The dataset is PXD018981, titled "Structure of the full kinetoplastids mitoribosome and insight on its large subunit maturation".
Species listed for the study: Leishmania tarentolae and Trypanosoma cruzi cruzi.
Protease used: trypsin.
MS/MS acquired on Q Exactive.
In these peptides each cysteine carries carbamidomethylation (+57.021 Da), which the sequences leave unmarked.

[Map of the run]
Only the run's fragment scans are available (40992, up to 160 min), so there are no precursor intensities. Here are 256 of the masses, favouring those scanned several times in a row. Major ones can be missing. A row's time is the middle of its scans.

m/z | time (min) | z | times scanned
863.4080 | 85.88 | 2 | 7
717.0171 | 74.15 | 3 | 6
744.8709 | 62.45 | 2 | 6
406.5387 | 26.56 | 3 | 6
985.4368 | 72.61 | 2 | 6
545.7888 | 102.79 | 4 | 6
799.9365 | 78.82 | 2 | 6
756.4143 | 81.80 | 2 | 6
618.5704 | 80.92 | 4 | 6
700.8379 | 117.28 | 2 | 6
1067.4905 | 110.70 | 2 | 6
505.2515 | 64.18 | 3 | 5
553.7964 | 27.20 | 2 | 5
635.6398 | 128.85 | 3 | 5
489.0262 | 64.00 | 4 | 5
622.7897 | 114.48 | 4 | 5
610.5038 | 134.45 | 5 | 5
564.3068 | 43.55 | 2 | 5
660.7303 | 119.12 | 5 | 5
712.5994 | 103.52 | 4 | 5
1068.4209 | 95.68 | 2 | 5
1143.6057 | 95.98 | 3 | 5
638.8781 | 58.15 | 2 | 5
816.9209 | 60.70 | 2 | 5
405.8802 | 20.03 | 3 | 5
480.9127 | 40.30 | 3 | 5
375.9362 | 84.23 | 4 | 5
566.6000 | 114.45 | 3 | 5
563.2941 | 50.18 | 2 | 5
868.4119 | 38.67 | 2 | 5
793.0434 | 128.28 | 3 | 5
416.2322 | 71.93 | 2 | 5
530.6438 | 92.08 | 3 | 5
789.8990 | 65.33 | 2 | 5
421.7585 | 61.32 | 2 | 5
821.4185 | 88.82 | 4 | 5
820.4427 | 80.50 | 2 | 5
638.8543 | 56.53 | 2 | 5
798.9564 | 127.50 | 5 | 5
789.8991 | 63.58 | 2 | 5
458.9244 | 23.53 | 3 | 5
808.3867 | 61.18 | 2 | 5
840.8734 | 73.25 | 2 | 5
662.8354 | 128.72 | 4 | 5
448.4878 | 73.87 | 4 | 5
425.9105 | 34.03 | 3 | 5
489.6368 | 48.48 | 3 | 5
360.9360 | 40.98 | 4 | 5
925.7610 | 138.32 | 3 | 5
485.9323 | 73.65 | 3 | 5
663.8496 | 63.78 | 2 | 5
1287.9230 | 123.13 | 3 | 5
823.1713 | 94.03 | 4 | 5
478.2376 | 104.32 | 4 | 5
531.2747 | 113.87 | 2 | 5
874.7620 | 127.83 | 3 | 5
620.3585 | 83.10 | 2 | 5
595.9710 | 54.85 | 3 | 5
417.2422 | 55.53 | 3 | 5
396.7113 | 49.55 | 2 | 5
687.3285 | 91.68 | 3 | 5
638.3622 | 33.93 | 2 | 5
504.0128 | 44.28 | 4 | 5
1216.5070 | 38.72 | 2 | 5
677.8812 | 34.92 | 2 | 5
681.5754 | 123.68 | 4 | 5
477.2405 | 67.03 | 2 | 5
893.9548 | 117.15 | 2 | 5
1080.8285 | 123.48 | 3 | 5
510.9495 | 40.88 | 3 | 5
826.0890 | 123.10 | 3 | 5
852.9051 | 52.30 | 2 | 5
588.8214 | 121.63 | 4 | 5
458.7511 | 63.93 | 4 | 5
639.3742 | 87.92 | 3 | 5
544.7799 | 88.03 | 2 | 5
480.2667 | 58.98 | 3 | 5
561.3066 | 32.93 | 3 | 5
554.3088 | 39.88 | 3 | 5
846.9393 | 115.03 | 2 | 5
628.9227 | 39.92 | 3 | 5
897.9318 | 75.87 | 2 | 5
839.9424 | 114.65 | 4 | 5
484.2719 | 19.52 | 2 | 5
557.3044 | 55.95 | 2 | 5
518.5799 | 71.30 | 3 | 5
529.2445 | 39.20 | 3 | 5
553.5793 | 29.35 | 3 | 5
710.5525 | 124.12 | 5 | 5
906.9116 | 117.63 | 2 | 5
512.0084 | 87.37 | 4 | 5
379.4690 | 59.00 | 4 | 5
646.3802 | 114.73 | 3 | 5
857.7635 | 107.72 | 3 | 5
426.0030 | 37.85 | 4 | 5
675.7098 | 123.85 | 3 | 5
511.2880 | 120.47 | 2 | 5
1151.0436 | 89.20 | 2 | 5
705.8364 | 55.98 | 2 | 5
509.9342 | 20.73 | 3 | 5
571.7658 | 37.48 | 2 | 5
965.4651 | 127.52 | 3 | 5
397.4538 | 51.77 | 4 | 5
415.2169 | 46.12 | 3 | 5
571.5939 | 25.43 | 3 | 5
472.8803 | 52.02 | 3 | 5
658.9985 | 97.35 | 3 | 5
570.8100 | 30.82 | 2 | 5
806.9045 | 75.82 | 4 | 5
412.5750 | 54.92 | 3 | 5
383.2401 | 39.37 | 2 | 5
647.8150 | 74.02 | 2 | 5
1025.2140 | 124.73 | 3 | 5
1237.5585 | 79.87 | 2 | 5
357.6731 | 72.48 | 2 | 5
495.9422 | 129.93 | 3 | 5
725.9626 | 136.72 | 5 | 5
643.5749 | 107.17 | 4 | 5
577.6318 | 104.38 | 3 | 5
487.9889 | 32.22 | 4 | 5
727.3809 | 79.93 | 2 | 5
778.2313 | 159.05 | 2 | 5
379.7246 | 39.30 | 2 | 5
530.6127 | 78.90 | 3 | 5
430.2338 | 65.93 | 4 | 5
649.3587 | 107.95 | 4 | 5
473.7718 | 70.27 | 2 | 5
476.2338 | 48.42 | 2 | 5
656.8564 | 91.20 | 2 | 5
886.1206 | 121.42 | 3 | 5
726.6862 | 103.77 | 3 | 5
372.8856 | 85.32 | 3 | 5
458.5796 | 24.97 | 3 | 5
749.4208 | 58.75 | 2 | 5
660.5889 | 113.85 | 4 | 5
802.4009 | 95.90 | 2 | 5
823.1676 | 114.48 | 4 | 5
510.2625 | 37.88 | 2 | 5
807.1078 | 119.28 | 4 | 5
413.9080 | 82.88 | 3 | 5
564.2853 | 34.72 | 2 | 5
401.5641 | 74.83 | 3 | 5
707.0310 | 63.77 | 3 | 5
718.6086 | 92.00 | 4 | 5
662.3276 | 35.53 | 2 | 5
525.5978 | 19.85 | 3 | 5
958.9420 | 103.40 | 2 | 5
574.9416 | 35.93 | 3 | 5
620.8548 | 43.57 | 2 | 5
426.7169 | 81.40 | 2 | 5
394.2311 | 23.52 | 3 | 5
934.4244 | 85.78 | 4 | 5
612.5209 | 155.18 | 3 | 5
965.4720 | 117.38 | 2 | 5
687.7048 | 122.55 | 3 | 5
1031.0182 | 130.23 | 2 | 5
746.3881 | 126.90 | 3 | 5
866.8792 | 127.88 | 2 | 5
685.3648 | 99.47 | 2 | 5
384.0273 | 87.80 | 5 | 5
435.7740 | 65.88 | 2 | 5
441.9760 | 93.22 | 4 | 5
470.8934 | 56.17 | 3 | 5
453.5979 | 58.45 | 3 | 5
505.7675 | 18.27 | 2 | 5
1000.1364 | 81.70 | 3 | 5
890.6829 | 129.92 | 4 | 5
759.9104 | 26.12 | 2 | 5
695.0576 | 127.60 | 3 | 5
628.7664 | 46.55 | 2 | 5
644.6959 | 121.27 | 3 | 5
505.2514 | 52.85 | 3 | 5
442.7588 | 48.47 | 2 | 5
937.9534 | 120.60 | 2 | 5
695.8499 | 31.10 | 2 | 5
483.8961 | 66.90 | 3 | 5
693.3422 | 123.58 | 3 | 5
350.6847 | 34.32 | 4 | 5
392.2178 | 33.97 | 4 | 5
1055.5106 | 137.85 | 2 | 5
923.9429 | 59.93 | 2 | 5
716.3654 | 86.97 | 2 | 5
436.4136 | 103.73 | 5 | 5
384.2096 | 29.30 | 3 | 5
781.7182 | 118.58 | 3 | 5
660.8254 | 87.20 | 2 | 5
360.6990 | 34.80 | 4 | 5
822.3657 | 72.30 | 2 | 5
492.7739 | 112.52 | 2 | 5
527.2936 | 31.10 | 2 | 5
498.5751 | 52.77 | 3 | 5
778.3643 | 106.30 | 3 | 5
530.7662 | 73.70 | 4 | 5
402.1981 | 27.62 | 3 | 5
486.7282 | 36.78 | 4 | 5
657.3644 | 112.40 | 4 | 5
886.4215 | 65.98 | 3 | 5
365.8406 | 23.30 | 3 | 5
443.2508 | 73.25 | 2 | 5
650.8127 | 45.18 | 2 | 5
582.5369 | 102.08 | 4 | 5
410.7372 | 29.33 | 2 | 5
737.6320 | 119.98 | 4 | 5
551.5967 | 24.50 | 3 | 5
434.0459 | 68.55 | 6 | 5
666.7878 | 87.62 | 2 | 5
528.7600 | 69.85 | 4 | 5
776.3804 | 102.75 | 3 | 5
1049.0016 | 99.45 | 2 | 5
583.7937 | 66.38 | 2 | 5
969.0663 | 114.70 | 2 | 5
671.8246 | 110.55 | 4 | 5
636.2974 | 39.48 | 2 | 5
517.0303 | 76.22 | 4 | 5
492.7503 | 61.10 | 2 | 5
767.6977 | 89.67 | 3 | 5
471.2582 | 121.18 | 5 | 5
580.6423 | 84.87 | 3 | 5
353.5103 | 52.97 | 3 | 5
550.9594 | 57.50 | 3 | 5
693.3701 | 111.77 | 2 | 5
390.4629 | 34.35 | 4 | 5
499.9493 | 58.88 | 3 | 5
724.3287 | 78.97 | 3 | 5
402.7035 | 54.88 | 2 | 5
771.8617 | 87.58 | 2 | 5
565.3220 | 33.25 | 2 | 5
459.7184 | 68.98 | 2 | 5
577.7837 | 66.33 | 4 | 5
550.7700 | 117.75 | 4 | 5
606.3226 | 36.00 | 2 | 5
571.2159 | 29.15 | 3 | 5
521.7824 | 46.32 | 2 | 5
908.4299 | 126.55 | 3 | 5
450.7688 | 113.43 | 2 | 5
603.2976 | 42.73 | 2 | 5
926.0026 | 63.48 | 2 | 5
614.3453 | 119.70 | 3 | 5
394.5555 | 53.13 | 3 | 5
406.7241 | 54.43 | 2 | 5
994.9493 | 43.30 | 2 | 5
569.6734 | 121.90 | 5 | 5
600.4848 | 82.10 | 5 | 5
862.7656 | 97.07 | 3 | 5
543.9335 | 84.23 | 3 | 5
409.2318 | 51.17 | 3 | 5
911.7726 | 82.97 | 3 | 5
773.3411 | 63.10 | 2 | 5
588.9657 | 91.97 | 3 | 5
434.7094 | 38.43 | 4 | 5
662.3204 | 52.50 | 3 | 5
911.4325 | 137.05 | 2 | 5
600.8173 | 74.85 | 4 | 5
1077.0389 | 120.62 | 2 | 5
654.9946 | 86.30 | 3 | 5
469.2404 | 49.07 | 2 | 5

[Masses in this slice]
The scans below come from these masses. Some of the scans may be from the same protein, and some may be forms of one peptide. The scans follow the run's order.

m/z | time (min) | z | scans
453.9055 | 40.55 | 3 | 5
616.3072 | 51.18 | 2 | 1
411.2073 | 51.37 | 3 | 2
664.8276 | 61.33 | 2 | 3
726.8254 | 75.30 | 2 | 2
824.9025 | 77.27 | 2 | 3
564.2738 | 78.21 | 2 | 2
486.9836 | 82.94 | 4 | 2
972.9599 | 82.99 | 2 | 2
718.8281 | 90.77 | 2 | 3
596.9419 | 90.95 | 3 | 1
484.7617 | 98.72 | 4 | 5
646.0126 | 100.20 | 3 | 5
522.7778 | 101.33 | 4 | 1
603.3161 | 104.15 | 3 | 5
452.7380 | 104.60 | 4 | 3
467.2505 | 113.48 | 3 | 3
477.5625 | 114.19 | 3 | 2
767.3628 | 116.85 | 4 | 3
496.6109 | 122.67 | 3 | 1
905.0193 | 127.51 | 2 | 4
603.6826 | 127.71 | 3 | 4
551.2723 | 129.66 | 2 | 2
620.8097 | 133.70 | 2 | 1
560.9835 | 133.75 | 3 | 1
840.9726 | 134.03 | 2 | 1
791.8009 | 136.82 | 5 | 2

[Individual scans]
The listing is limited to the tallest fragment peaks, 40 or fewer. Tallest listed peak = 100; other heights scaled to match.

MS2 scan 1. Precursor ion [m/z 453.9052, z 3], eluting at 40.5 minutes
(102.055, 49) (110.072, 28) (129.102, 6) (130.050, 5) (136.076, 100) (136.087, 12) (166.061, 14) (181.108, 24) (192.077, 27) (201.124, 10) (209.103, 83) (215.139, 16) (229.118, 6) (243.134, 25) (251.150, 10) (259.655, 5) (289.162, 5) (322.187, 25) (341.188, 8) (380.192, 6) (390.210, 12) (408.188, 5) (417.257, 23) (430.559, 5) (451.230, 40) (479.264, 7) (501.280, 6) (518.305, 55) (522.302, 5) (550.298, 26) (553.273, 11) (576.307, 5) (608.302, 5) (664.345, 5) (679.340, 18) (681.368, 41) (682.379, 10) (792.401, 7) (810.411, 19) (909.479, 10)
Likeliest peptide: AHLEVEYTNRK - near certain
Fragment ions: 102.055 (E immonium), 110.072 (H immonium), 129.102 (y1-H2O), 136.076 (Y immonium), 181.108 (a2), 201.124 (int(EV-CO)), 209.103 (b2), 215.139 (int(LE-CO)), 229.118 (int(EV)), 243.134 (int(LE)), 251.150 (int(HL)), 259.655 (y4^2+), 322.187 (b3), 341.188 (y5^2+), 380.192 (int(HLE)), 417.257 (y3), 451.230 (b4), 479.264 (int(HLEV)), 501.280 (y4-NH3), 518.305 (y4), 522.302 (a5), 550.298 (b5), 576.307 (y9^2+), 664.345 (y5-NH3), 679.340 (b6), 681.368 (y5), 792.401 (y6-H2O), 810.411 (y6), 909.479 (y7)

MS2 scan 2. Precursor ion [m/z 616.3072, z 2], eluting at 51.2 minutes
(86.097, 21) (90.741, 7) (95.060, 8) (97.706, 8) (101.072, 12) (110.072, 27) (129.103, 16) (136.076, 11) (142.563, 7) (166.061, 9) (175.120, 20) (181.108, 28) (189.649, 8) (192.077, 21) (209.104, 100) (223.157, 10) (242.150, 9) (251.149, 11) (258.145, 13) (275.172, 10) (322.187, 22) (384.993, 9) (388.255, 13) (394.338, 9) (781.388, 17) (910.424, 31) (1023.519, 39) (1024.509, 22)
Against scan 1, this peptide measures about 128.09 Da lighter. Recurring here: that scan's b2 and b3. Shifted by that mass: that scan's y7 to 781.388 (y6 here).
Likeliest peptide: AHLEVEYTNR - very likely
Fragment ions: 86.097 (L/I immonium), 110.072 (H immonium), 136.076 (Y immonium), 175.120 (y1), 181.108 (a2), 209.104 (b2), 223.157 (int(HL-CO)), 251.149 (int(HL)), 322.187 (b3), 781.388 (y6), 910.424 (y7), 1023.519 (y8)

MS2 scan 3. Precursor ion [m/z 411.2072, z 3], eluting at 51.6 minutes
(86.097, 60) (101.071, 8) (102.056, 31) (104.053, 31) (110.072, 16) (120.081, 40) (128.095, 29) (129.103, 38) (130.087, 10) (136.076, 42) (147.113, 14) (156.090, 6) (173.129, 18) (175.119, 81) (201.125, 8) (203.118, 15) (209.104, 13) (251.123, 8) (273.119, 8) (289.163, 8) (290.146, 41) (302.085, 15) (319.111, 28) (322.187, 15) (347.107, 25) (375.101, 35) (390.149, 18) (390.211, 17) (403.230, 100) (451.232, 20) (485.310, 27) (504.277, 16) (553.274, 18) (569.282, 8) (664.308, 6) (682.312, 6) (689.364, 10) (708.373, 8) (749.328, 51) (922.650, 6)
The same neutral mass as scan 2, in a different charge state and at about the same time. Shared peaks include that scan's b2, b3 and y1.
Likeliest peptide: AHLEVEYTNR - near certain
Fragment ions: 86.097 (L/I immonium), 102.056 (E immonium), 110.072 (H immonium), 136.076 (Y immonium), 175.119 (y1), 209.104 (b2), 289.163 (y2), 322.187 (b3), 390.211 (y3), 451.232 (b4), 553.274 (y4), 664.308 (y5-H2O), 682.312 (y5)

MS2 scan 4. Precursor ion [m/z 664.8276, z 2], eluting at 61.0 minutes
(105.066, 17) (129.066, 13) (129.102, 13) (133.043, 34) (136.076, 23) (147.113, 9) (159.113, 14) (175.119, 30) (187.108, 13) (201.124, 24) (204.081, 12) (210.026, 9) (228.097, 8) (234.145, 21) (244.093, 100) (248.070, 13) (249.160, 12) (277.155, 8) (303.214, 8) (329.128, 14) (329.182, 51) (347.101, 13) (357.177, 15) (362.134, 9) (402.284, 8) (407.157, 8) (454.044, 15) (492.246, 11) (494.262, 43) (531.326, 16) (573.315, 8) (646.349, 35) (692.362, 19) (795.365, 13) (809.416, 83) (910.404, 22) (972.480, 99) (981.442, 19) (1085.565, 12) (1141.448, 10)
Likeliest peptide: AGDIYYDEVKR - near certain
Fragment ions: 129.066 (b2), 136.076 (Y immonium), 175.119 (y1), 244.093 (b3), 249.160 (int(IY-CO)), 277.155 (int(IY)), 303.214 (y2), 329.182 (a4), 357.177 (b4), 402.284 (y3), 531.326 (y4), 646.349 (y5), 809.416 (y6), 972.480 (y7), 1085.565 (y8)

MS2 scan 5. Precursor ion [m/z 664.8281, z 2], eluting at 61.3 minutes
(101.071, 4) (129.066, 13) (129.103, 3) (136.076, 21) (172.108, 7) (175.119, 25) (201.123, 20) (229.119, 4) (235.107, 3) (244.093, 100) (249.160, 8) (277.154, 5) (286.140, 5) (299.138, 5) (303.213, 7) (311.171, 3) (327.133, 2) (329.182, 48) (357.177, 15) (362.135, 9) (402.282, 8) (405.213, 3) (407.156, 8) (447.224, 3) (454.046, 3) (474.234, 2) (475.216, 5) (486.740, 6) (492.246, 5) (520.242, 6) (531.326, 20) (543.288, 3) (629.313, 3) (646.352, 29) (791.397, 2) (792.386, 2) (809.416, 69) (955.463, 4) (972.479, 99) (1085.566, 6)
The same precursor as scan 4 and at about the same time. The peaks in common include scan 4's y1, y2, y3, y4, y5, y6, y7 and y8.
Likeliest peptide: AGDIYYDEVKR - near certain
Fragment ions: 101.071 (a2), 129.066 (b2), 136.076 (Y immonium), 175.119 (y1), 201.123 (int(DI-CO)), 229.119 (int(DI)), 244.093 (b3), 249.160 (int(IY-CO)), 277.154 (int(IY)), 286.140 (int(GDI)), 299.138 (int(YY-CO)), 303.213 (y2), 327.133 (int(YY)), 329.182 (a4), 357.177 (b4), 402.282 (y3), 405.213 (y6^2+), 486.740 (y7^2+), 492.246 (a5), 520.242 (b5), 531.326 (y4), 543.288 (y8^2+), 629.313 (y10^2+), 646.352 (y5), 792.386 (y6-NH3), 809.416 (y6), 972.479 (y7), 1085.566 (y8)

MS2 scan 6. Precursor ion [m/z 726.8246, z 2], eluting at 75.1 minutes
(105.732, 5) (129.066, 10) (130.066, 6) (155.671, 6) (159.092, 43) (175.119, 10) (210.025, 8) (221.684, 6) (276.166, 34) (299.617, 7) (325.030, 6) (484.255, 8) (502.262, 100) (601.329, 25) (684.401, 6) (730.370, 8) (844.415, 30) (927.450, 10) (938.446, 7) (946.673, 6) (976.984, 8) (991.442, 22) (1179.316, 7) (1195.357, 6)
Likeliest peptide: SSTWM[Oxidation]NEVPETR - near certain
Fragment ions: 159.092 (W immonium), 175.119 (y1), 276.166 (y2), 484.255 (y4-H2O), 502.262 (y4), 601.329 (y5), 730.370 (y6), 844.415 (y7), 927.450 (y8-CH4SO), 991.442 (y8)

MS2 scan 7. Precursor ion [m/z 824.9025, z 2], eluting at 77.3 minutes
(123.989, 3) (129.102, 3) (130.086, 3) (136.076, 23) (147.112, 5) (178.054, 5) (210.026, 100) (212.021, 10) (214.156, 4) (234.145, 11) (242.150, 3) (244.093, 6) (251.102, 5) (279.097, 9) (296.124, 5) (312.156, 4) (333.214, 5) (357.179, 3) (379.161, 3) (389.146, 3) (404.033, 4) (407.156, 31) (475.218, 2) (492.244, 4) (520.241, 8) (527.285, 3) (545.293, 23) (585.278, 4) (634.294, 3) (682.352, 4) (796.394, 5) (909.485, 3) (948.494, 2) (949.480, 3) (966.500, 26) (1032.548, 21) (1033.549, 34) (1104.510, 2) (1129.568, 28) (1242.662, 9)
Likeliest peptide: YDQLYGINHPDVSK - near certain
Fragment ions: 129.102 (y1-H2O), 130.086 (y1-NH3), 136.076 (Y immonium), 147.112 (y1), 214.156 (int(QL-CO)), 234.145 (y2), 242.150 (int(QL)), 244.093 (int(DQ)), 251.102 (a2), 279.097 (b2), 312.156 (int(PDV)), 333.214 (y3), 357.179 (int(DQL)), 379.161 (a3), 389.146 (b3-H2O), 407.156 (b3), 492.244 (a4), 520.241 (b4), 527.285 (y5-H2O), 545.293 (y5), 682.352 (y6), 796.394 (y7), 909.485 (y8), 948.494 (y9-H2O), 949.480 (y9-NH3), 966.500 (y9), 1104.510 (b9), 1129.568 (y10)

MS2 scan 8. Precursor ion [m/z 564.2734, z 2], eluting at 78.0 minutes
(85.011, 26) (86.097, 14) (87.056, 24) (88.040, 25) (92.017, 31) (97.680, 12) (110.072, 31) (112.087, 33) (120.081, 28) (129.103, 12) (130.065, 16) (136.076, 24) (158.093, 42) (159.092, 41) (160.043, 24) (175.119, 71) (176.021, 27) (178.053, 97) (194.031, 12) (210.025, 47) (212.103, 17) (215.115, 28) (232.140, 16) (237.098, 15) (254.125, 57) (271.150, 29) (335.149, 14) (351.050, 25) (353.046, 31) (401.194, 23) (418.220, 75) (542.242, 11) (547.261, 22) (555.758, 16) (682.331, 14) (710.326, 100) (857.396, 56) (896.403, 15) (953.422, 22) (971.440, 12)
Likeliest peptide: NRFYEWGR - near certain
Fragment ions: 87.056 (a1), 112.087 (R-NH3 immonium), 120.081 (F immonium), 136.076 (Y immonium), 158.093 (y1-NH3), 159.092 (W immonium), 175.119 (y1), 215.115 (y2-NH3), 232.140 (y2), 254.125 (b2-NH3), 271.150 (b2), 401.194 (b3-NH3), 418.220 (b3), 547.261 (y4), 555.758 (precursor-NH3^2+), 682.331 (a5), 710.326 (b5), 857.396 (y6), 896.403 (b6), 953.422 (b7)

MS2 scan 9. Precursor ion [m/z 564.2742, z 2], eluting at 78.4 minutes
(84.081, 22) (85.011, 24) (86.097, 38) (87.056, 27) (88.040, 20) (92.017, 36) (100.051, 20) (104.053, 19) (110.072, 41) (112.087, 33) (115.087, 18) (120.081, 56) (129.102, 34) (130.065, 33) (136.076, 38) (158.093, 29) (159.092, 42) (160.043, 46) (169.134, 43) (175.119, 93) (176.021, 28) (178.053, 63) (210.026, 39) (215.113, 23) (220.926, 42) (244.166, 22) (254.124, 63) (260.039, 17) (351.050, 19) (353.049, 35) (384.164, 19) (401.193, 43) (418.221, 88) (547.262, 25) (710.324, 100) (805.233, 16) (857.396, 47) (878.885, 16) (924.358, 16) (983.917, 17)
Same precursor as scan 8 and at about the same time. The peaks in common include scan 8's b3, b5, y1, y4 and y6.
Likeliest peptide: NRFYEWGR - near certain
Fragment ions: 87.056 (a1), 112.087 (R-NH3 immonium), 120.081 (F immonium), 136.076 (Y immonium), 158.093 (y1-NH3), 159.092 (W immonium), 175.119 (y1), 215.113 (y2-NH3), 254.124 (b2-NH3), 401.193 (b3-NH3), 418.221 (b3), 547.262 (y4), 710.324 (b5), 857.396 (y6)

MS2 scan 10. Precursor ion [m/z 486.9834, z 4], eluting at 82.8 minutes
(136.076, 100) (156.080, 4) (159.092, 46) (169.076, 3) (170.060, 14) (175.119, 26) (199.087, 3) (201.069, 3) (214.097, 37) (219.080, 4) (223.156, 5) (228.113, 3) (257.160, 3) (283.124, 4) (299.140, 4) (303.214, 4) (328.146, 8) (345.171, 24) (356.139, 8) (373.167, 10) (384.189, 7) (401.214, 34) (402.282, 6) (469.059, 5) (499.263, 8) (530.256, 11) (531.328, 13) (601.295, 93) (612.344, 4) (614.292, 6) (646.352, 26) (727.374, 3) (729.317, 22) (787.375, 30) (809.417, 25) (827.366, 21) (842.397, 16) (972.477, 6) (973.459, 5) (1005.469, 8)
Relative to scan 5, the neutral mass is about 616.26 Da heavier. Shared peaks include that scan's y1, y2, y3, y4, y5, y6 and y7.
Likeliest peptide: MDDVRAGDIYYDEVKR - near certain
Fragment ions: 136.076 (Y immonium), 175.119 (y1), 219.080 (a2), 257.160 (y4-H2O^2+), 303.214 (y2), 373.167 (b7^2+), 402.282 (y3), 531.328 (y4), 646.352 (y5), 809.417 (y6), 972.477 (y7)

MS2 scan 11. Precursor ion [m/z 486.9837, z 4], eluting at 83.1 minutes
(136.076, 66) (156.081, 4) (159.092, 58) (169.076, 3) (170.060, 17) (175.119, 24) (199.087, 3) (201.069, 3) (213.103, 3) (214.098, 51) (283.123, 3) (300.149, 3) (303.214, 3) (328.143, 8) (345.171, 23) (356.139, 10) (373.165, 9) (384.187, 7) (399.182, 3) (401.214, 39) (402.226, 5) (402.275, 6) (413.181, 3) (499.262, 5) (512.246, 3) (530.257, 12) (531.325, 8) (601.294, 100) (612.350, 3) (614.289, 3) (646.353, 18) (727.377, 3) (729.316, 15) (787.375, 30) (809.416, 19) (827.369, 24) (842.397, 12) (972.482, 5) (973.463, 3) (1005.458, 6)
The same precursor as scan 10 and at about the same time. The peaks in common include that scan's b7^2+, y1, y2, y4, y5, y6 and y7.
Likeliest peptide: MDDVRAGDIYYDEVKR - near certain
Fragment ions: 136.076 (Y immonium), 175.119 (y1), 303.214 (y2), 373.165 (b7^2+), 531.325 (y4), 646.353 (y5), 809.416 (y6), 972.482 (y7)

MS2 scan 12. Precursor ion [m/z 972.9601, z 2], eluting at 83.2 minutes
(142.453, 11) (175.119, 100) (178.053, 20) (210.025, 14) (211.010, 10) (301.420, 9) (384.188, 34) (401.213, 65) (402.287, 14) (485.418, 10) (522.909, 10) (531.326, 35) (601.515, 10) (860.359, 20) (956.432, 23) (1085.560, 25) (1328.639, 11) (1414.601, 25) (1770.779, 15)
Same neutral mass as scan 10, in a different charge state and at about the same time. The peaks in common include scan 10's y1, y3 and y4.
Likeliest peptide: MDDVRAGDIYYDEVKR - very likely
Fragment ions: 175.119 (y1), 402.287 (y3), 531.326 (y4), 860.359 (b8), 956.432 (b9-NH3), 1085.560 (y8), 1328.639 (y11), 1414.601 (b12), 1770.779 (b15)

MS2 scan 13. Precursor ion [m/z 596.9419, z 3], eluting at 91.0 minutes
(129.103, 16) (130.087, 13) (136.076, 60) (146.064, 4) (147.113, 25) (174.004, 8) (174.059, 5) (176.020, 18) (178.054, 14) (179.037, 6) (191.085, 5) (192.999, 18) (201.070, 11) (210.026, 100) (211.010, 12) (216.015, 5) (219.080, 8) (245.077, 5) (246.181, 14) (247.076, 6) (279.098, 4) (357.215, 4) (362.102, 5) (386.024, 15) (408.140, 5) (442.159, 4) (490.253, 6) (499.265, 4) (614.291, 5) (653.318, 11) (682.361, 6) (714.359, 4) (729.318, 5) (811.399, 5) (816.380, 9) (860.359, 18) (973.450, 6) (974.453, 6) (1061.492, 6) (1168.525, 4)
Relative to scan 10, the neutral mass is about 156.10 Da lighter. Moved by the same mass: scan 10's y2 to 147.113 (y1 here), y3 to 246.181 (y2 here), y5 to 490.253 (y4 here), y6 to 653.318 (y5 here), y7 to 816.380 (y6 here).
Likeliest peptide: MDDVRAGDIYYDEVK - near certain
Fragment ions: 129.103 (y1-H2O), 130.087 (y1-NH3), 136.076 (Y immonium), 147.113 (y1), 219.080 (a2), 246.181 (y2), 247.076 (b2), 357.215 (y3-H2O), 362.102 (b3), 408.140 (int(YDE)), 442.159 (int(YYD)), 490.253 (y4), 653.318 (y5), 714.359 (y12^2+), 816.380 (y6), 860.359 (b8), 973.450 (b9), 974.453 (b9 isotope)

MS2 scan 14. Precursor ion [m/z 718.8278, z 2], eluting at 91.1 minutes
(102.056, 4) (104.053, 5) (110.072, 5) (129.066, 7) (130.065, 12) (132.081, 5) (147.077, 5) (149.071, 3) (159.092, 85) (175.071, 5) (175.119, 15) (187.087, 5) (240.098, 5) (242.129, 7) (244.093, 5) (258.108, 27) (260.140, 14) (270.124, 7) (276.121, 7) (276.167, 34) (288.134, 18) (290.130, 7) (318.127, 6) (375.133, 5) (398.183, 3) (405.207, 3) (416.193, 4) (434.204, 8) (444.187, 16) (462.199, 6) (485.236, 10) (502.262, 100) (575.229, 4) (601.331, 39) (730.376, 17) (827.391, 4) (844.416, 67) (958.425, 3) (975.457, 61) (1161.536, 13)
Relative to scan 6, the neutral mass is about 15.99 Da lighter. The peaks in common include that scan's y1, y2, y4, y5, y6 and y7. Shifted by that mass: that scan's y8 to 975.457.
Likeliest peptide: SSTWMNEVPETR - near certain
Fragment ions: 102.056 (E immonium), 104.053 (M immonium), 147.077 (a2), 159.092 (W immonium), 175.071 (b2), 175.119 (y1), 244.093 (int(NE)), 258.108 (b3-H2O), 260.140 (int(TW-CO)), 270.124 (int(TW-H2O)), 276.121 (b3), 276.167 (y2), 288.134 (int(TW)), 290.130 (int(WM-CO)), 318.127 (int(WM)), 375.133 (int(MNE)), 405.207 (y3), 434.204 (a4), 444.187 (b4-H2O), 462.199 (b4), 485.236 (y4-NH3), 502.262 (y4), 575.229 (b5-H2O), 601.331 (y5), 730.376 (y6), 827.391 (y7-NH3), 844.416 (y7), 958.425 (y8-NH3), 975.457 (y8), 1161.536 (y9)

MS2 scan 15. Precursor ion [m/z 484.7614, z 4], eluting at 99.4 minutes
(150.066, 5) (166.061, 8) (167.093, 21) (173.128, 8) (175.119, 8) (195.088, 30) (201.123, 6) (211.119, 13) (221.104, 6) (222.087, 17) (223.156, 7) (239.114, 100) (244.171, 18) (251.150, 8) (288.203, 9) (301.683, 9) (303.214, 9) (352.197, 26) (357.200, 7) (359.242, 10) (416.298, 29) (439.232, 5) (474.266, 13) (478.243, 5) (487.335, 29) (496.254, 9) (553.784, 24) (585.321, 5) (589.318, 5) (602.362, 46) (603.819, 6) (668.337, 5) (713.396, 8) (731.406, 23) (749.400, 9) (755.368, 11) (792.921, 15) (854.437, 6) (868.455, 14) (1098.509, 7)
Likeliest peptide: THLSGPLRDEVEDALRK - near certain
Fragment ions: 173.128 (int(LS-CO)), 201.123 (int(LS)), 211.119 (a2), 221.104 (b2-H2O), 223.156 (int(HL-CO)), 239.114 (b2), 244.171 (y4^2+), 251.150 (int(HL)), 301.683 (y5^2+), 303.214 (y2), 352.197 (b3), 357.200 (y6-H2O^2+), 416.298 (y3), 439.232 (b4), 478.243 (b5-H2O), 487.335 (y4), 496.254 (b5), 553.784 (b10^2+), 602.362 (y5), 713.396 (y6-H2O), 731.406 (y6), 749.400 (y13^2+), 792.921 (y14^2+)

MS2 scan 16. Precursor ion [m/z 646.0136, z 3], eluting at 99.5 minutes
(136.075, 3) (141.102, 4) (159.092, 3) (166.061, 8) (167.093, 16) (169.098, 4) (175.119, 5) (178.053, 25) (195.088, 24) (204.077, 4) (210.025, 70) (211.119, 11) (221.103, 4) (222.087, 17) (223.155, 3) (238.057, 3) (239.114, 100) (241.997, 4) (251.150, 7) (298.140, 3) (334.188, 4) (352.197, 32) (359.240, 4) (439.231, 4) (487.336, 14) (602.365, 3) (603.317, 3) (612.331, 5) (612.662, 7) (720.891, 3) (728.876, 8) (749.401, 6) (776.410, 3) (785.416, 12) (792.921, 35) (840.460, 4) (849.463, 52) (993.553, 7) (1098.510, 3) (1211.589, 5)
Same neutral mass as scan 15, in a different charge state and at about the same time. Recurring here: that scan's b2, b3, b4, y4, y5, y13^2+ and y14^2+.
Likeliest peptide: THLSGPLRDEVEDALRK - very likely
Fragment ions: 211.119 (a2), 221.103 (b2-H2O), 223.155 (int(HL-CO)), 239.114 (b2), 251.150 (int(HL)), 334.188 (b3-H2O), 352.197 (b3), 439.231 (b4), 487.336 (y4), 602.365 (y5), 603.317 (b11^2+), 612.331 (y16^3+), 612.662 (y16^3+ isotope), 720.891 (y12^2+), 749.401 (y13^2+), 792.921 (y14^2+), 840.460 (y15-H2O^2+), 849.463 (y15^2+)

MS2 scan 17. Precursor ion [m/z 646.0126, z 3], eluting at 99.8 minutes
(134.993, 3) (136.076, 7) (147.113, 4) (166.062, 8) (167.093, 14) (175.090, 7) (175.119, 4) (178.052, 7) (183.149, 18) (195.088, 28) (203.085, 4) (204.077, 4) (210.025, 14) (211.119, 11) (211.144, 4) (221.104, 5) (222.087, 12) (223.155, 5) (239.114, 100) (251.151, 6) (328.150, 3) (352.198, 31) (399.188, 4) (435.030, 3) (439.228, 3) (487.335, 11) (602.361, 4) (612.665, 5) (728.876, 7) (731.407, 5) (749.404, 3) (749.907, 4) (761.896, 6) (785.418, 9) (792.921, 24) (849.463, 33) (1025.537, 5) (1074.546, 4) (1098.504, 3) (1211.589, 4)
Same neutral mass as scan 15, in a different charge state and at about the same time. Recurring here: that scan's b2, b3, b4, y4, y5, y6, y13^2+ and y14^2+.
Likeliest peptide: THLSGPLRDEVEDALRK - near certain
Fragment ions: 147.113 (y1), 183.149 (int(PL-CO)), 211.119 (a2), 211.144 (int(PL)), 221.104 (b2-H2O), 223.155 (int(HL-CO)), 239.114 (b2), 251.151 (int(HL)), 352.198 (b3), 439.228 (b4), 487.335 (y4), 602.361 (y5), 731.407 (y6), 749.404 (y13^2+), 749.907 (y13^2+ isotope), 792.921 (y14^2+), 849.463 (y15^2+), 1074.546 (y9)

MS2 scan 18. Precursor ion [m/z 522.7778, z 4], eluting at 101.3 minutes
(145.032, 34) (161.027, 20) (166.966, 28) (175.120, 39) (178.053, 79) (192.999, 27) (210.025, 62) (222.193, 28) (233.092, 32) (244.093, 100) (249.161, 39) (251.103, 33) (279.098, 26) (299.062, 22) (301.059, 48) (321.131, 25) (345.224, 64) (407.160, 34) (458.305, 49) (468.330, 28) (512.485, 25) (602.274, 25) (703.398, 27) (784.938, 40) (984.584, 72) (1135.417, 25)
Relative to scan 7, the neutral mass is about 439.29 Da heavier. Recurring here: scan 7's b2 and b3. Shifted by that mass: scan 7's y5 to 984.584 (y9 here).
Likeliest peptide: YDQLYGINHPDVSKIGIR - very likely
Fragment ions: 175.120 (y1), 251.103 (a2), 279.098 (b2), 345.224 (y3), 407.160 (b3), 458.305 (y4), 703.398 (y13^2+), 784.938 (y14^2+), 984.584 (y9)

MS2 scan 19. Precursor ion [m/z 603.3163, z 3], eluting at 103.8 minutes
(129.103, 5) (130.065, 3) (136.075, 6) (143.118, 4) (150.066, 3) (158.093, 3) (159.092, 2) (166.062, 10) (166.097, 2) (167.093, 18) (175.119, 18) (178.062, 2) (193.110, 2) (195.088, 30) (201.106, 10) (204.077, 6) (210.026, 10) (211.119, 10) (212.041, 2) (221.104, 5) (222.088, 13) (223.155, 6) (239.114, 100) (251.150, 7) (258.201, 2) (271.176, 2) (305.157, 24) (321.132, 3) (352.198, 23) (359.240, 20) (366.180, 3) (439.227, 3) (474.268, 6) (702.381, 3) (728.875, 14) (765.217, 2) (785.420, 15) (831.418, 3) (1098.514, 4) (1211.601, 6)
Against scan 17, the neutral mass is about 128.09 Da lighter. Shared peaks include scan 17's b2, b3 and b4. Shifted by that mass, divided by the ion's charge: that scan's y4 to 359.240 (y3 here), y5 to 474.268 (y4 here), y14^2+ to 728.875 (y13^2+ here), y15^2+ to 785.420 (y14^2+ here).
Likeliest peptide: THLSGPLRDEVEDALR - near certain
Fragment ions: 158.093 (y1-NH3), 175.119 (y1), 211.119 (a2), 221.104 (b2-H2O), 223.155 (int(HL-CO)), 239.114 (b2), 251.150 (int(HL)), 271.176 (y2-NH3), 352.198 (b3), 359.240 (y3), 439.227 (b4), 474.268 (y4), 702.381 (y6), 728.875 (y13^2+), 785.420 (y14^2+), 831.418 (y7)

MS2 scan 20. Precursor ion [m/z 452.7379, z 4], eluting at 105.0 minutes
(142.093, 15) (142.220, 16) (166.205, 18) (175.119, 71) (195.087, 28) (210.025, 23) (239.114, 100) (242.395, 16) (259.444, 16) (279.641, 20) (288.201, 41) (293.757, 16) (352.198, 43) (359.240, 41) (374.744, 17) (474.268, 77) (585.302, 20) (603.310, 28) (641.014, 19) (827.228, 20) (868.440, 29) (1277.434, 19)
The same neutral mass as scan 19, at another charge. The peaks in common include that scan's b2, b3, y1, y3 and y4.
Likeliest peptide: THLSGPLRDEVEDALR - very likely
Fragment ions: 175.119 (y1), 239.114 (b2), 288.201 (y2), 352.198 (b3), 359.240 (y3), 474.268 (y4), 585.302 (y5-H2O), 603.310 (y5)

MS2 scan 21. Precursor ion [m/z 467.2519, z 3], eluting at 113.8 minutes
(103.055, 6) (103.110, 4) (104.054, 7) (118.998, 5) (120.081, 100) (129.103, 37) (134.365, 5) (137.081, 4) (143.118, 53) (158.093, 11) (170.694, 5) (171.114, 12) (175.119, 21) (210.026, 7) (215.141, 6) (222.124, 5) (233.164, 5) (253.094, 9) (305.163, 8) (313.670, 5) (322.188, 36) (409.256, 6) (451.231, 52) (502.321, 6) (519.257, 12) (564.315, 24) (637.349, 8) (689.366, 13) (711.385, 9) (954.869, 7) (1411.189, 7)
Likeliest peptide: AVKQFDFIEFR - near certain
Fragment ions: 120.081 (F immonium), 143.118 (a2), 158.093 (y1-NH3), 171.114 (b2), 175.119 (y1), 305.163 (y2-NH3), 322.188 (y2), 409.256 (b4-H2O), 451.231 (y3), 519.257 (int(KQFD)), 564.315 (y4), 689.366 (b6), 711.385 (y5)

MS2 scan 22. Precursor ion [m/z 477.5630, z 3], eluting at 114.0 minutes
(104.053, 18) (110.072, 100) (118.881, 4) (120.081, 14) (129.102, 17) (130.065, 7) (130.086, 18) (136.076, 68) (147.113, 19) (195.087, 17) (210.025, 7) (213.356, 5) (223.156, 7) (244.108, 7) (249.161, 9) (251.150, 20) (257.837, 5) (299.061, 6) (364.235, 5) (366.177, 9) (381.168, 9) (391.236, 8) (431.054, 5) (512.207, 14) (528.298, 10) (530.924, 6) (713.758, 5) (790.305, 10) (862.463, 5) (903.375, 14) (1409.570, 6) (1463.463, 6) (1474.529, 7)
Likeliest peptide: HGWMYDLHLMK - near certain
Fragment ions: 104.053 (M immonium), 110.072 (H immonium), 129.102 (y1-H2O), 130.086 (y1-NH3), 136.076 (Y immonium), 147.113 (y1), 195.087 (b2), 223.156 (int(LH-CO)), 244.108 (int(GW)), 251.150 (int(LH)), 364.235 (int(LHL)), 366.177 (int(DLH)), 381.168 (b3), 391.236 (y3), 512.207 (b4), 528.298 (y4), 790.305 (b6), 903.375 (b7)

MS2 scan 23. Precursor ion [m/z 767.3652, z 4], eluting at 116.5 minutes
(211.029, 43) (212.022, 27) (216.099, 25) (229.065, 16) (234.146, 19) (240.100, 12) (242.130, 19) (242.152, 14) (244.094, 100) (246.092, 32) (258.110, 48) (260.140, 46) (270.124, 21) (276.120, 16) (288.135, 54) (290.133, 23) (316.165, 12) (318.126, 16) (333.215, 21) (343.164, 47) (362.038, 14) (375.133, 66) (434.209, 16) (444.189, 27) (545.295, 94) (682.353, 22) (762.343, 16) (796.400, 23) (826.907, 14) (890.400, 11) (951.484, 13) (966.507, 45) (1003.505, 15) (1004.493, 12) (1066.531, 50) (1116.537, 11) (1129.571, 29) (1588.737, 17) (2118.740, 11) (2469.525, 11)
Compared with scan 7, the neutral mass is about 1417.64 Da heavier. Shared peaks include that scan's y2, y3, y5, y6, y7, y9 and y10.
Likeliest peptide: SSTWMNEVPETRYDQLYGINHPDVSK - very likely
Fragment ions: 234.146 (y2), 258.110 (b3-H2O), 276.120 (b3), 333.215 (y3), 343.164 (int(NEV)), 375.133 (int(MNE)), 444.189 (b4-H2O), 545.295 (y5), 682.353 (y6), 762.343 (int(PETRYD)), 796.400 (y7), 966.507 (y9), 1066.531 (y18^2+), 1129.571 (y10)

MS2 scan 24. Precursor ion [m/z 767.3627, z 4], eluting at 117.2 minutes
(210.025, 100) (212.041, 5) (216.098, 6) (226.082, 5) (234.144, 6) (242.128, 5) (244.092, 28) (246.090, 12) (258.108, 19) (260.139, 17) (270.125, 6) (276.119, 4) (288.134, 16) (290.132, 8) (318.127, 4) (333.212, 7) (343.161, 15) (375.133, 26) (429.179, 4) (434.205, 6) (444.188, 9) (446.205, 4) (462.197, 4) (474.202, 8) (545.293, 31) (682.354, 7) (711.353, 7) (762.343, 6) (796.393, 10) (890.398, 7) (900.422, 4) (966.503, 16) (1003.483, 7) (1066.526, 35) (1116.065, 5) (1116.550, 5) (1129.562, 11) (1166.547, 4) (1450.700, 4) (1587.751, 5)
The same precursor as scan 23. Recurring here: scan 23's y2, y3, y5, y6, y7, y9, y10 and y18^2+.
Likeliest peptide: SSTWMNEVPETRYDQLYGINHPDVSK - very likely
Fragment ions: 234.144 (y2), 258.108 (b3-H2O), 276.119 (b3), 333.212 (y3), 343.161 (int(NEV)), 375.133 (int(MNE)), 434.205 (a4), 444.188 (b4-H2O), 462.197 (b4), 474.202 (int(MNEV)), 545.293 (y5), 682.354 (y6), 711.353 (y18^3+), 762.343 (int(PETRYD)), 796.393 (y7), 966.503 (y9), 1066.526 (y18^2+), 1116.065 (y19^2+), 1129.562 (y10)

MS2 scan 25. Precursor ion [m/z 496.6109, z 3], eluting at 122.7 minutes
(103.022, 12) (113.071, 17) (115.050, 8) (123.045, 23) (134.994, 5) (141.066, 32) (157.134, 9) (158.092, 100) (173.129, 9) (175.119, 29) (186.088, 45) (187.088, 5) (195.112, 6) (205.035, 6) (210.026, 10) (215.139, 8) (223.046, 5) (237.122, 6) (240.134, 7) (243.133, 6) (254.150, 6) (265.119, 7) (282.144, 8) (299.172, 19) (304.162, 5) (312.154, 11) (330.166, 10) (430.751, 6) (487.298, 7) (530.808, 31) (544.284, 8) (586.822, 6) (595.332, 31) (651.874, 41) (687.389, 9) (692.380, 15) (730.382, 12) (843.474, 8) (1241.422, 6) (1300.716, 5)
Likeliest peptide: NALESLLSVTRER - near certain
Fragment ions: 158.092 (a2), 175.119 (y1), 186.088 (b2), 215.139 (int(LE-CO)), 243.133 (int(LE)), 282.144 (b3-NH3), 299.172 (b3), 304.162 (y2), 312.154 (int(LES-H2O)), 330.166 (int(LES)), 430.751 (y7^2+), 487.298 (y8^2+), 530.808 (y9^2+), 544.284 (y4-NH3), 586.822 (y10-NH3^2+), 595.332 (y10^2+), 651.874 (y11^2+), 687.389 (y12^2+), 730.382 (y6-NH3), 843.474 (y7-NH3)

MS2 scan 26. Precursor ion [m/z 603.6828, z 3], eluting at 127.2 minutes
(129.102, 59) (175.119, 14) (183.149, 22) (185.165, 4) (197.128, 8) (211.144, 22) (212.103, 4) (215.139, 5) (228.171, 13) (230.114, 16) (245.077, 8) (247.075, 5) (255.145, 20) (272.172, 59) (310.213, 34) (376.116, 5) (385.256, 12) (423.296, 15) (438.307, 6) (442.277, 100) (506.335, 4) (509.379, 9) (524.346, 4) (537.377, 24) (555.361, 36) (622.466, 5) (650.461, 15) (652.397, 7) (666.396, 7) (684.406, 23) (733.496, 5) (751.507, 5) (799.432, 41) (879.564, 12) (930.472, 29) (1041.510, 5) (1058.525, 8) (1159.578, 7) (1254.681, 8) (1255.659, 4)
Likeliest peptide: KVPIVLTQMDELGIPR - near certain
Fragment ions: 175.119 (y1), 197.128 (int(VP)), 211.144 (b2-NH3), 212.103 (int(TQ-H2O)), 215.139 (int(LT)), 228.171 (b2), 230.114 (int(TQ)), 245.077 (int(DE)), 247.075 (int(MD)), 255.145 (y2-NH3), 272.172 (y2), 310.213 (int(VPI)), 376.116 (int(MDE)), 385.256 (y3), 423.296 (int(PIVL)), 438.307 (b4), 442.277 (y4), 509.379 (a5), 524.346 (int(PIVLT)), 537.377 (b5), 555.361 (y5), 622.466 (a6), 650.461 (b6), 666.396 (y6-H2O), 684.406 (y6), 733.496 (b7-H2O), 751.507 (b7), 799.432 (y7), 879.564 (b8), 930.472 (y8), 1041.510 (y9-NH3), 1058.525 (y9), 1159.578 (y10), 1254.681 (b11)

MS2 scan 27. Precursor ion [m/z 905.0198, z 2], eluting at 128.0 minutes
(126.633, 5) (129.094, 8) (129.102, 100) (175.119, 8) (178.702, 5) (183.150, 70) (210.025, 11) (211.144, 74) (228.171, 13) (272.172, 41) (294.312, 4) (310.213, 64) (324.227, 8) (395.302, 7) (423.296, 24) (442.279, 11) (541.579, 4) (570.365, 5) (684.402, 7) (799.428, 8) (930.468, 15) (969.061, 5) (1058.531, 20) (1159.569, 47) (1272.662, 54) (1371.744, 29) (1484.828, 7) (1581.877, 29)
Same neutral mass as scan 26, in a different charge state. The peaks in common include that scan's y1, y2, y4, y6, y7, y8, y9 and y10.
Likeliest peptide: KVPIVLTQMDELGIPR - near certain
Fragment ions: 175.119 (y1), 211.144 (b2-NH3), 228.171 (b2), 272.172 (y2), 310.213 (int(VPI)), 423.296 (int(PIVL)), 442.279 (y4), 684.402 (y6), 799.428 (y7), 930.468 (y8), 1058.531 (y9), 1159.569 (y10), 1272.662 (y11), 1371.744 (y12), 1484.828 (y13), 1581.877 (y14)

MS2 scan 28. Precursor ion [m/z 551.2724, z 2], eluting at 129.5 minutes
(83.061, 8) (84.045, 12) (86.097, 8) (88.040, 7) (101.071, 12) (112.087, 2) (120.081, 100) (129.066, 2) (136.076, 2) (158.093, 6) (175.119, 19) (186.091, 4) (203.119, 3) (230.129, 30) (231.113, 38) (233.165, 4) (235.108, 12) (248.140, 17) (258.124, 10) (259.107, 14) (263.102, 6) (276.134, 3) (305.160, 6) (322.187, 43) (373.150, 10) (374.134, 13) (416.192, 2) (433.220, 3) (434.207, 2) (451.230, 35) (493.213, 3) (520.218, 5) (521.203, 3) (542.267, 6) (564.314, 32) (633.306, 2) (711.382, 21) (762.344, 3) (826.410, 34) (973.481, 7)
Compared with scan 21, this peptide measures about 298.20 Da lighter. Recurring here: that scan's y1, y2, y3, y4 and y5.
Likeliest peptide: QFDFIEFR - near certain
Fragment ions: 84.045 (E-H2O immonium), 86.097 (L/I immonium), 88.040 (D immonium), 101.071 (a1), 112.087 (R-NH3 immonium), 120.081 (F immonium), 158.093 (y1-NH3), 175.119 (y1), 235.108 (int(FD-CO)), 248.140 (a2), 258.124 (b2-H2O), 259.107 (b2-NH3), 263.102 (int(FD)), 276.134 (b2), 305.160 (y2-NH3), 322.187 (y2), 373.150 (b3-H2O), 374.134 (b3-NH3), 433.220 (y3-H2O), 434.207 (y3-NH3), 451.230 (y3), 520.218 (b4-H2O), 521.203 (b4-NH3), 542.267 (precursor-H2O^2+), 564.314 (y4), 633.306 (b5-H2O), 711.382 (y5), 762.344 (b6-H2O), 826.410 (y6), 973.481 (y7)

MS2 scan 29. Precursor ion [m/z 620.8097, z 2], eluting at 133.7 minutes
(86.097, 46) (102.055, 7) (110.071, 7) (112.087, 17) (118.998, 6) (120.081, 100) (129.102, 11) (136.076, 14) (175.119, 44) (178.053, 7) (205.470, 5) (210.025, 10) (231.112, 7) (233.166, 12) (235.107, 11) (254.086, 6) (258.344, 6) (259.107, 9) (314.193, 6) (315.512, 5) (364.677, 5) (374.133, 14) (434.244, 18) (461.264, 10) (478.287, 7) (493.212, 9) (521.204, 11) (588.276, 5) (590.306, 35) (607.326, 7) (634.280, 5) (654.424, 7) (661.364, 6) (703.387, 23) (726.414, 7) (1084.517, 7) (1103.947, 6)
Likeliest peptide: [Gln->pyro-Glu]-QFDFIEFRR - near certain
Fragment ions: 86.097 (L/I immonium), 102.055 (E immonium), 112.087 (R-NH3 immonium), 120.081 (F immonium), 175.119 (y1), 231.112 (a2), 259.107 (b2), 314.193 (y2-NH3), 374.133 (b3), 434.244 (y6^2+), 461.264 (y3-NH3), 478.287 (y3), 521.204 (b4), 590.306 (y4-NH3), 607.326 (y4), 634.280 (b5), 703.387 (y5-NH3)

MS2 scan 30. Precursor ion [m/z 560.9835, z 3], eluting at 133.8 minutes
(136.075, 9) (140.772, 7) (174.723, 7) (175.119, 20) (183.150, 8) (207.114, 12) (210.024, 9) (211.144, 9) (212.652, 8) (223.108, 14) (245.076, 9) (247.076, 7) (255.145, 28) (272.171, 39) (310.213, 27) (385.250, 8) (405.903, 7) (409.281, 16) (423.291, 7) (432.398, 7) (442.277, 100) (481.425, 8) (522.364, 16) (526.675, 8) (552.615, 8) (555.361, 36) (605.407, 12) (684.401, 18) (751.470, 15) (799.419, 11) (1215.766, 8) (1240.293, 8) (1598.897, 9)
Compared with scan 27, this peptide measures about 128.10 Da lighter. Shared peaks include that scan's y1, y2, y4, y6 and y7.
Likeliest peptide: VPIVLTQMDELGIPR - near certain
Fragment ions: 175.119 (y1), 183.150 (int(PI-CO)), 211.144 (int(PI)), 245.076 (int(DE)), 247.076 (int(MD)), 255.145 (y2-NH3), 272.171 (y2), 310.213 (b3), 385.250 (y3), 409.281 (b4), 442.277 (y4), 522.364 (b5), 555.361 (y5), 605.407 (b6-H2O), 684.401 (y6), 751.470 (b7), 799.419 (y7)

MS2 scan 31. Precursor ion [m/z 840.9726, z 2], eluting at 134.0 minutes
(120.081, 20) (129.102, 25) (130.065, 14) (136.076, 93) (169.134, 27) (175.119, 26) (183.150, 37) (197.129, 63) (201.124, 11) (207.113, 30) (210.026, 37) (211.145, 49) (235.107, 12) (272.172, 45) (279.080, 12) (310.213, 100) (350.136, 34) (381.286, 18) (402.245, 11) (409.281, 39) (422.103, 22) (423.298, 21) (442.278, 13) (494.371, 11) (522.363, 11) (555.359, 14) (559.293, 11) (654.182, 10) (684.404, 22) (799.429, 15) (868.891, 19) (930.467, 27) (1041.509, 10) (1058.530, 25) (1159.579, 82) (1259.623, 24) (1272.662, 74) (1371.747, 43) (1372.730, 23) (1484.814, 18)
Same neutral mass as scan 30, at another charge and at about the same time. Recurring here: scan 30's b4, b5, y1, y2, y4, y5, y6 and y7.
Likeliest peptide: VPIVLTQMDELGIPR - near certain
Fragment ions: 169.134 (a2), 175.119 (y1), 183.150 (int(PI-CO)), 197.129 (b2), 211.145 (int(PI)), 272.172 (y2), 310.213 (b3), 381.286 (a4), 409.281 (b4), 423.298 (int(PIVL)), 442.278 (y4), 494.371 (a5), 522.363 (b5), 555.359 (y5), 684.404 (y6), 799.429 (y7), 930.467 (y8), 1041.509 (y9-NH3), 1058.530 (y9), 1159.579 (y10), 1272.662 (y11), 1484.814 (y13)

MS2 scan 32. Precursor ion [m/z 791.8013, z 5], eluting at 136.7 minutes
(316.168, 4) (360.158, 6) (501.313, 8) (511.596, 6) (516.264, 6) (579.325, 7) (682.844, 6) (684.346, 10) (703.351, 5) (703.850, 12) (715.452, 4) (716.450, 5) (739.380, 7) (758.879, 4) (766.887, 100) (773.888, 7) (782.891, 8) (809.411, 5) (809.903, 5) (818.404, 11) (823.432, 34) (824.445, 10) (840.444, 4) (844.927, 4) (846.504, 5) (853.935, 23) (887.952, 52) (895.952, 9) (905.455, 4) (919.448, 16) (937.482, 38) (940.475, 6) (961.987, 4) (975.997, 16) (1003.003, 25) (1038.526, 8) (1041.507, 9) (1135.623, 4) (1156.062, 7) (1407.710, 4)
Likeliest peptide: MLPPIRDPSKPDATMASAAMVELPAFFTERPPWER - very likely
Fragment ions: 316.168 (int(PAF)), 360.158 (int(MVE)), 511.596 (y12^3+), 579.325 (int(PPIRD)), 682.844 (y10^2+), 684.346 (y5), 766.887 (y12^2+), 823.432 (y13^2+), 840.444 (y6), 887.952 (y14^2+), 895.952 (b17-H2O^2+), 937.482 (y15^2+), 940.475 (b18^2+), 975.997 (b19^2+), 1003.003 (y16^2+), 1038.526 (y17^2+), 1041.507 (b20^2+), 1135.623 (b10)

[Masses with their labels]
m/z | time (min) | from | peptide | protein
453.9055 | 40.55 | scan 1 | AHLEVEYTNRK | Pentacotripeptide-repeat region of PRORP domain-containing protein (A0A640KL19)
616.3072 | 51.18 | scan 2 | AHLEVEYTNR | Pentacotripeptide-repeat region of PRORP domain-containing protein (A0A640KL19)
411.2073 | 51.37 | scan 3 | AHLEVEYTNR | Pentacotripeptide-repeat region of PRORP domain-containing protein (A0A640KL19)
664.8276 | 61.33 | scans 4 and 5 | AGDIYYDEVKR | Pentacotripeptide-repeat region of PRORP domain-containing protein (A0A640KL19)
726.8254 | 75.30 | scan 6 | SSTWM[Oxidation]NEVPETR | Pentacotripeptide-repeat region of PRORP domain-containing protein (A0A640KL19)
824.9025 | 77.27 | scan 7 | YDQLYGINHPDVSK | Pentacotripeptide-repeat region of PRORP domain-containing protein (A0A640KL19)
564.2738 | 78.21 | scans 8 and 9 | NRFYEWGR | Pentacotripeptide-repeat region of PRORP domain-containing protein (A0A640KL19)
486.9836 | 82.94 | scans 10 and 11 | MDDVRAGDIYYDEVKR | Pentacotripeptide-repeat region of PRORP domain-containing protein (A0A640KL19)
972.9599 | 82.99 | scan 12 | MDDVRAGDIYYDEVKR | Pentacotripeptide-repeat region of PRORP domain-containing protein (A0A640KL19)
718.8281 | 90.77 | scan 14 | SSTWMNEVPETR | Pentacotripeptide-repeat region of PRORP domain-containing protein (A0A640KL19)
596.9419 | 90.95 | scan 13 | MDDVRAGDIYYDEVK | Pentacotripeptide-repeat region of PRORP domain-containing protein (A0A640KL19)
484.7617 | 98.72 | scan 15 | THLSGPLRDEVEDALRK | Pentacotripeptide-repeat region of PRORP domain-containing protein (A0A640KL19)
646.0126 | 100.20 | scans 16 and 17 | THLSGPLRDEVEDALRK | Pentacotripeptide-repeat region of PRORP domain-containing protein (A0A640KL19)
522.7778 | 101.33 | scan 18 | YDQLYGINHPDVSKIGIR | Pentacotripeptide-repeat region of PRORP domain-containing protein (A0A640KL19)
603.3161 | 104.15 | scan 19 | THLSGPLRDEVEDALR | Pentacotripeptide-repeat region of PRORP domain-containing protein (A0A640KL19)
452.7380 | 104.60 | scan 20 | THLSGPLRDEVEDALR | Pentacotripeptide-repeat region of PRORP domain-containing protein (A0A640KL19)
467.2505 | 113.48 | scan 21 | AVKQFDFIEFR | Pentacotripeptide-repeat region of PRORP domain-containing protein (A0A640KL19)
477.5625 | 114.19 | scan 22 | HGWMYDLHLMK | Pentacotripeptide-repeat region of PRORP domain-containing protein (A0A640KL19)
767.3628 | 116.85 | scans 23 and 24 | SSTWMNEVPETRYDQLYGINHPDVSK | Pentacotripeptide-repeat region of PRORP domain-containing protein (A0A640KL19)
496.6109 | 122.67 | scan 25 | NALESLLSVTRER | Pentacotripeptide-repeat region of PRORP domain-containing protein (A0A640KL19)
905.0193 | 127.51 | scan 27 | KVPIVLTQMDELGIPR | Pentacotripeptide-repeat region of PRORP domain-containing protein (A0A640KL19)
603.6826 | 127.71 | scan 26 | KVPIVLTQMDELGIPR | Pentacotripeptide-repeat region of PRORP domain-containing protein (A0A640KL19)
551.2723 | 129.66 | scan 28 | QFDFIEFR | Pentacotripeptide-repeat region of PRORP domain-containing protein (A0A640KL19)
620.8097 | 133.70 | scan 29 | [Gln->pyro-Glu]-QFDFIEFRR | Pentacotripeptide-repeat region of PRORP domain-containing protein (A0A640KL19)
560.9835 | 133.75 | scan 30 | VPIVLTQMDELGIPR | Pentacotripeptide-repeat region of PRORP domain-containing protein (A0A640KL19)
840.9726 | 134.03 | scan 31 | VPIVLTQMDELGIPR | Pentacotripeptide-repeat region of PRORP domain-containing protein (A0A640KL19)
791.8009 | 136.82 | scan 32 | MLPPIRDPSKPDATMASAAMVELPAFFTERPPWER | Pentacotripeptide-repeat region of PRORP domain-containing protein (A0A640KL19)

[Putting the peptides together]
- Scans 1, 2, 3, 4, 5, 6, 7, 8, 9, 10, 11, 12, 13, 14, 15, 16, 17, 18, 19, 20, 21, 22, 23, 24, 25, 26, 27, 28, 29, 30, 31 and 32: 20 peptides of Pentacotripeptide-repeat region of PRORP domain-containing protein (LtaPh_2904451, A0A640KL19). These scans cover residues 338-370, 376-395, 397-407, 412-459, 462-477 and 482-522 of its 564 residues.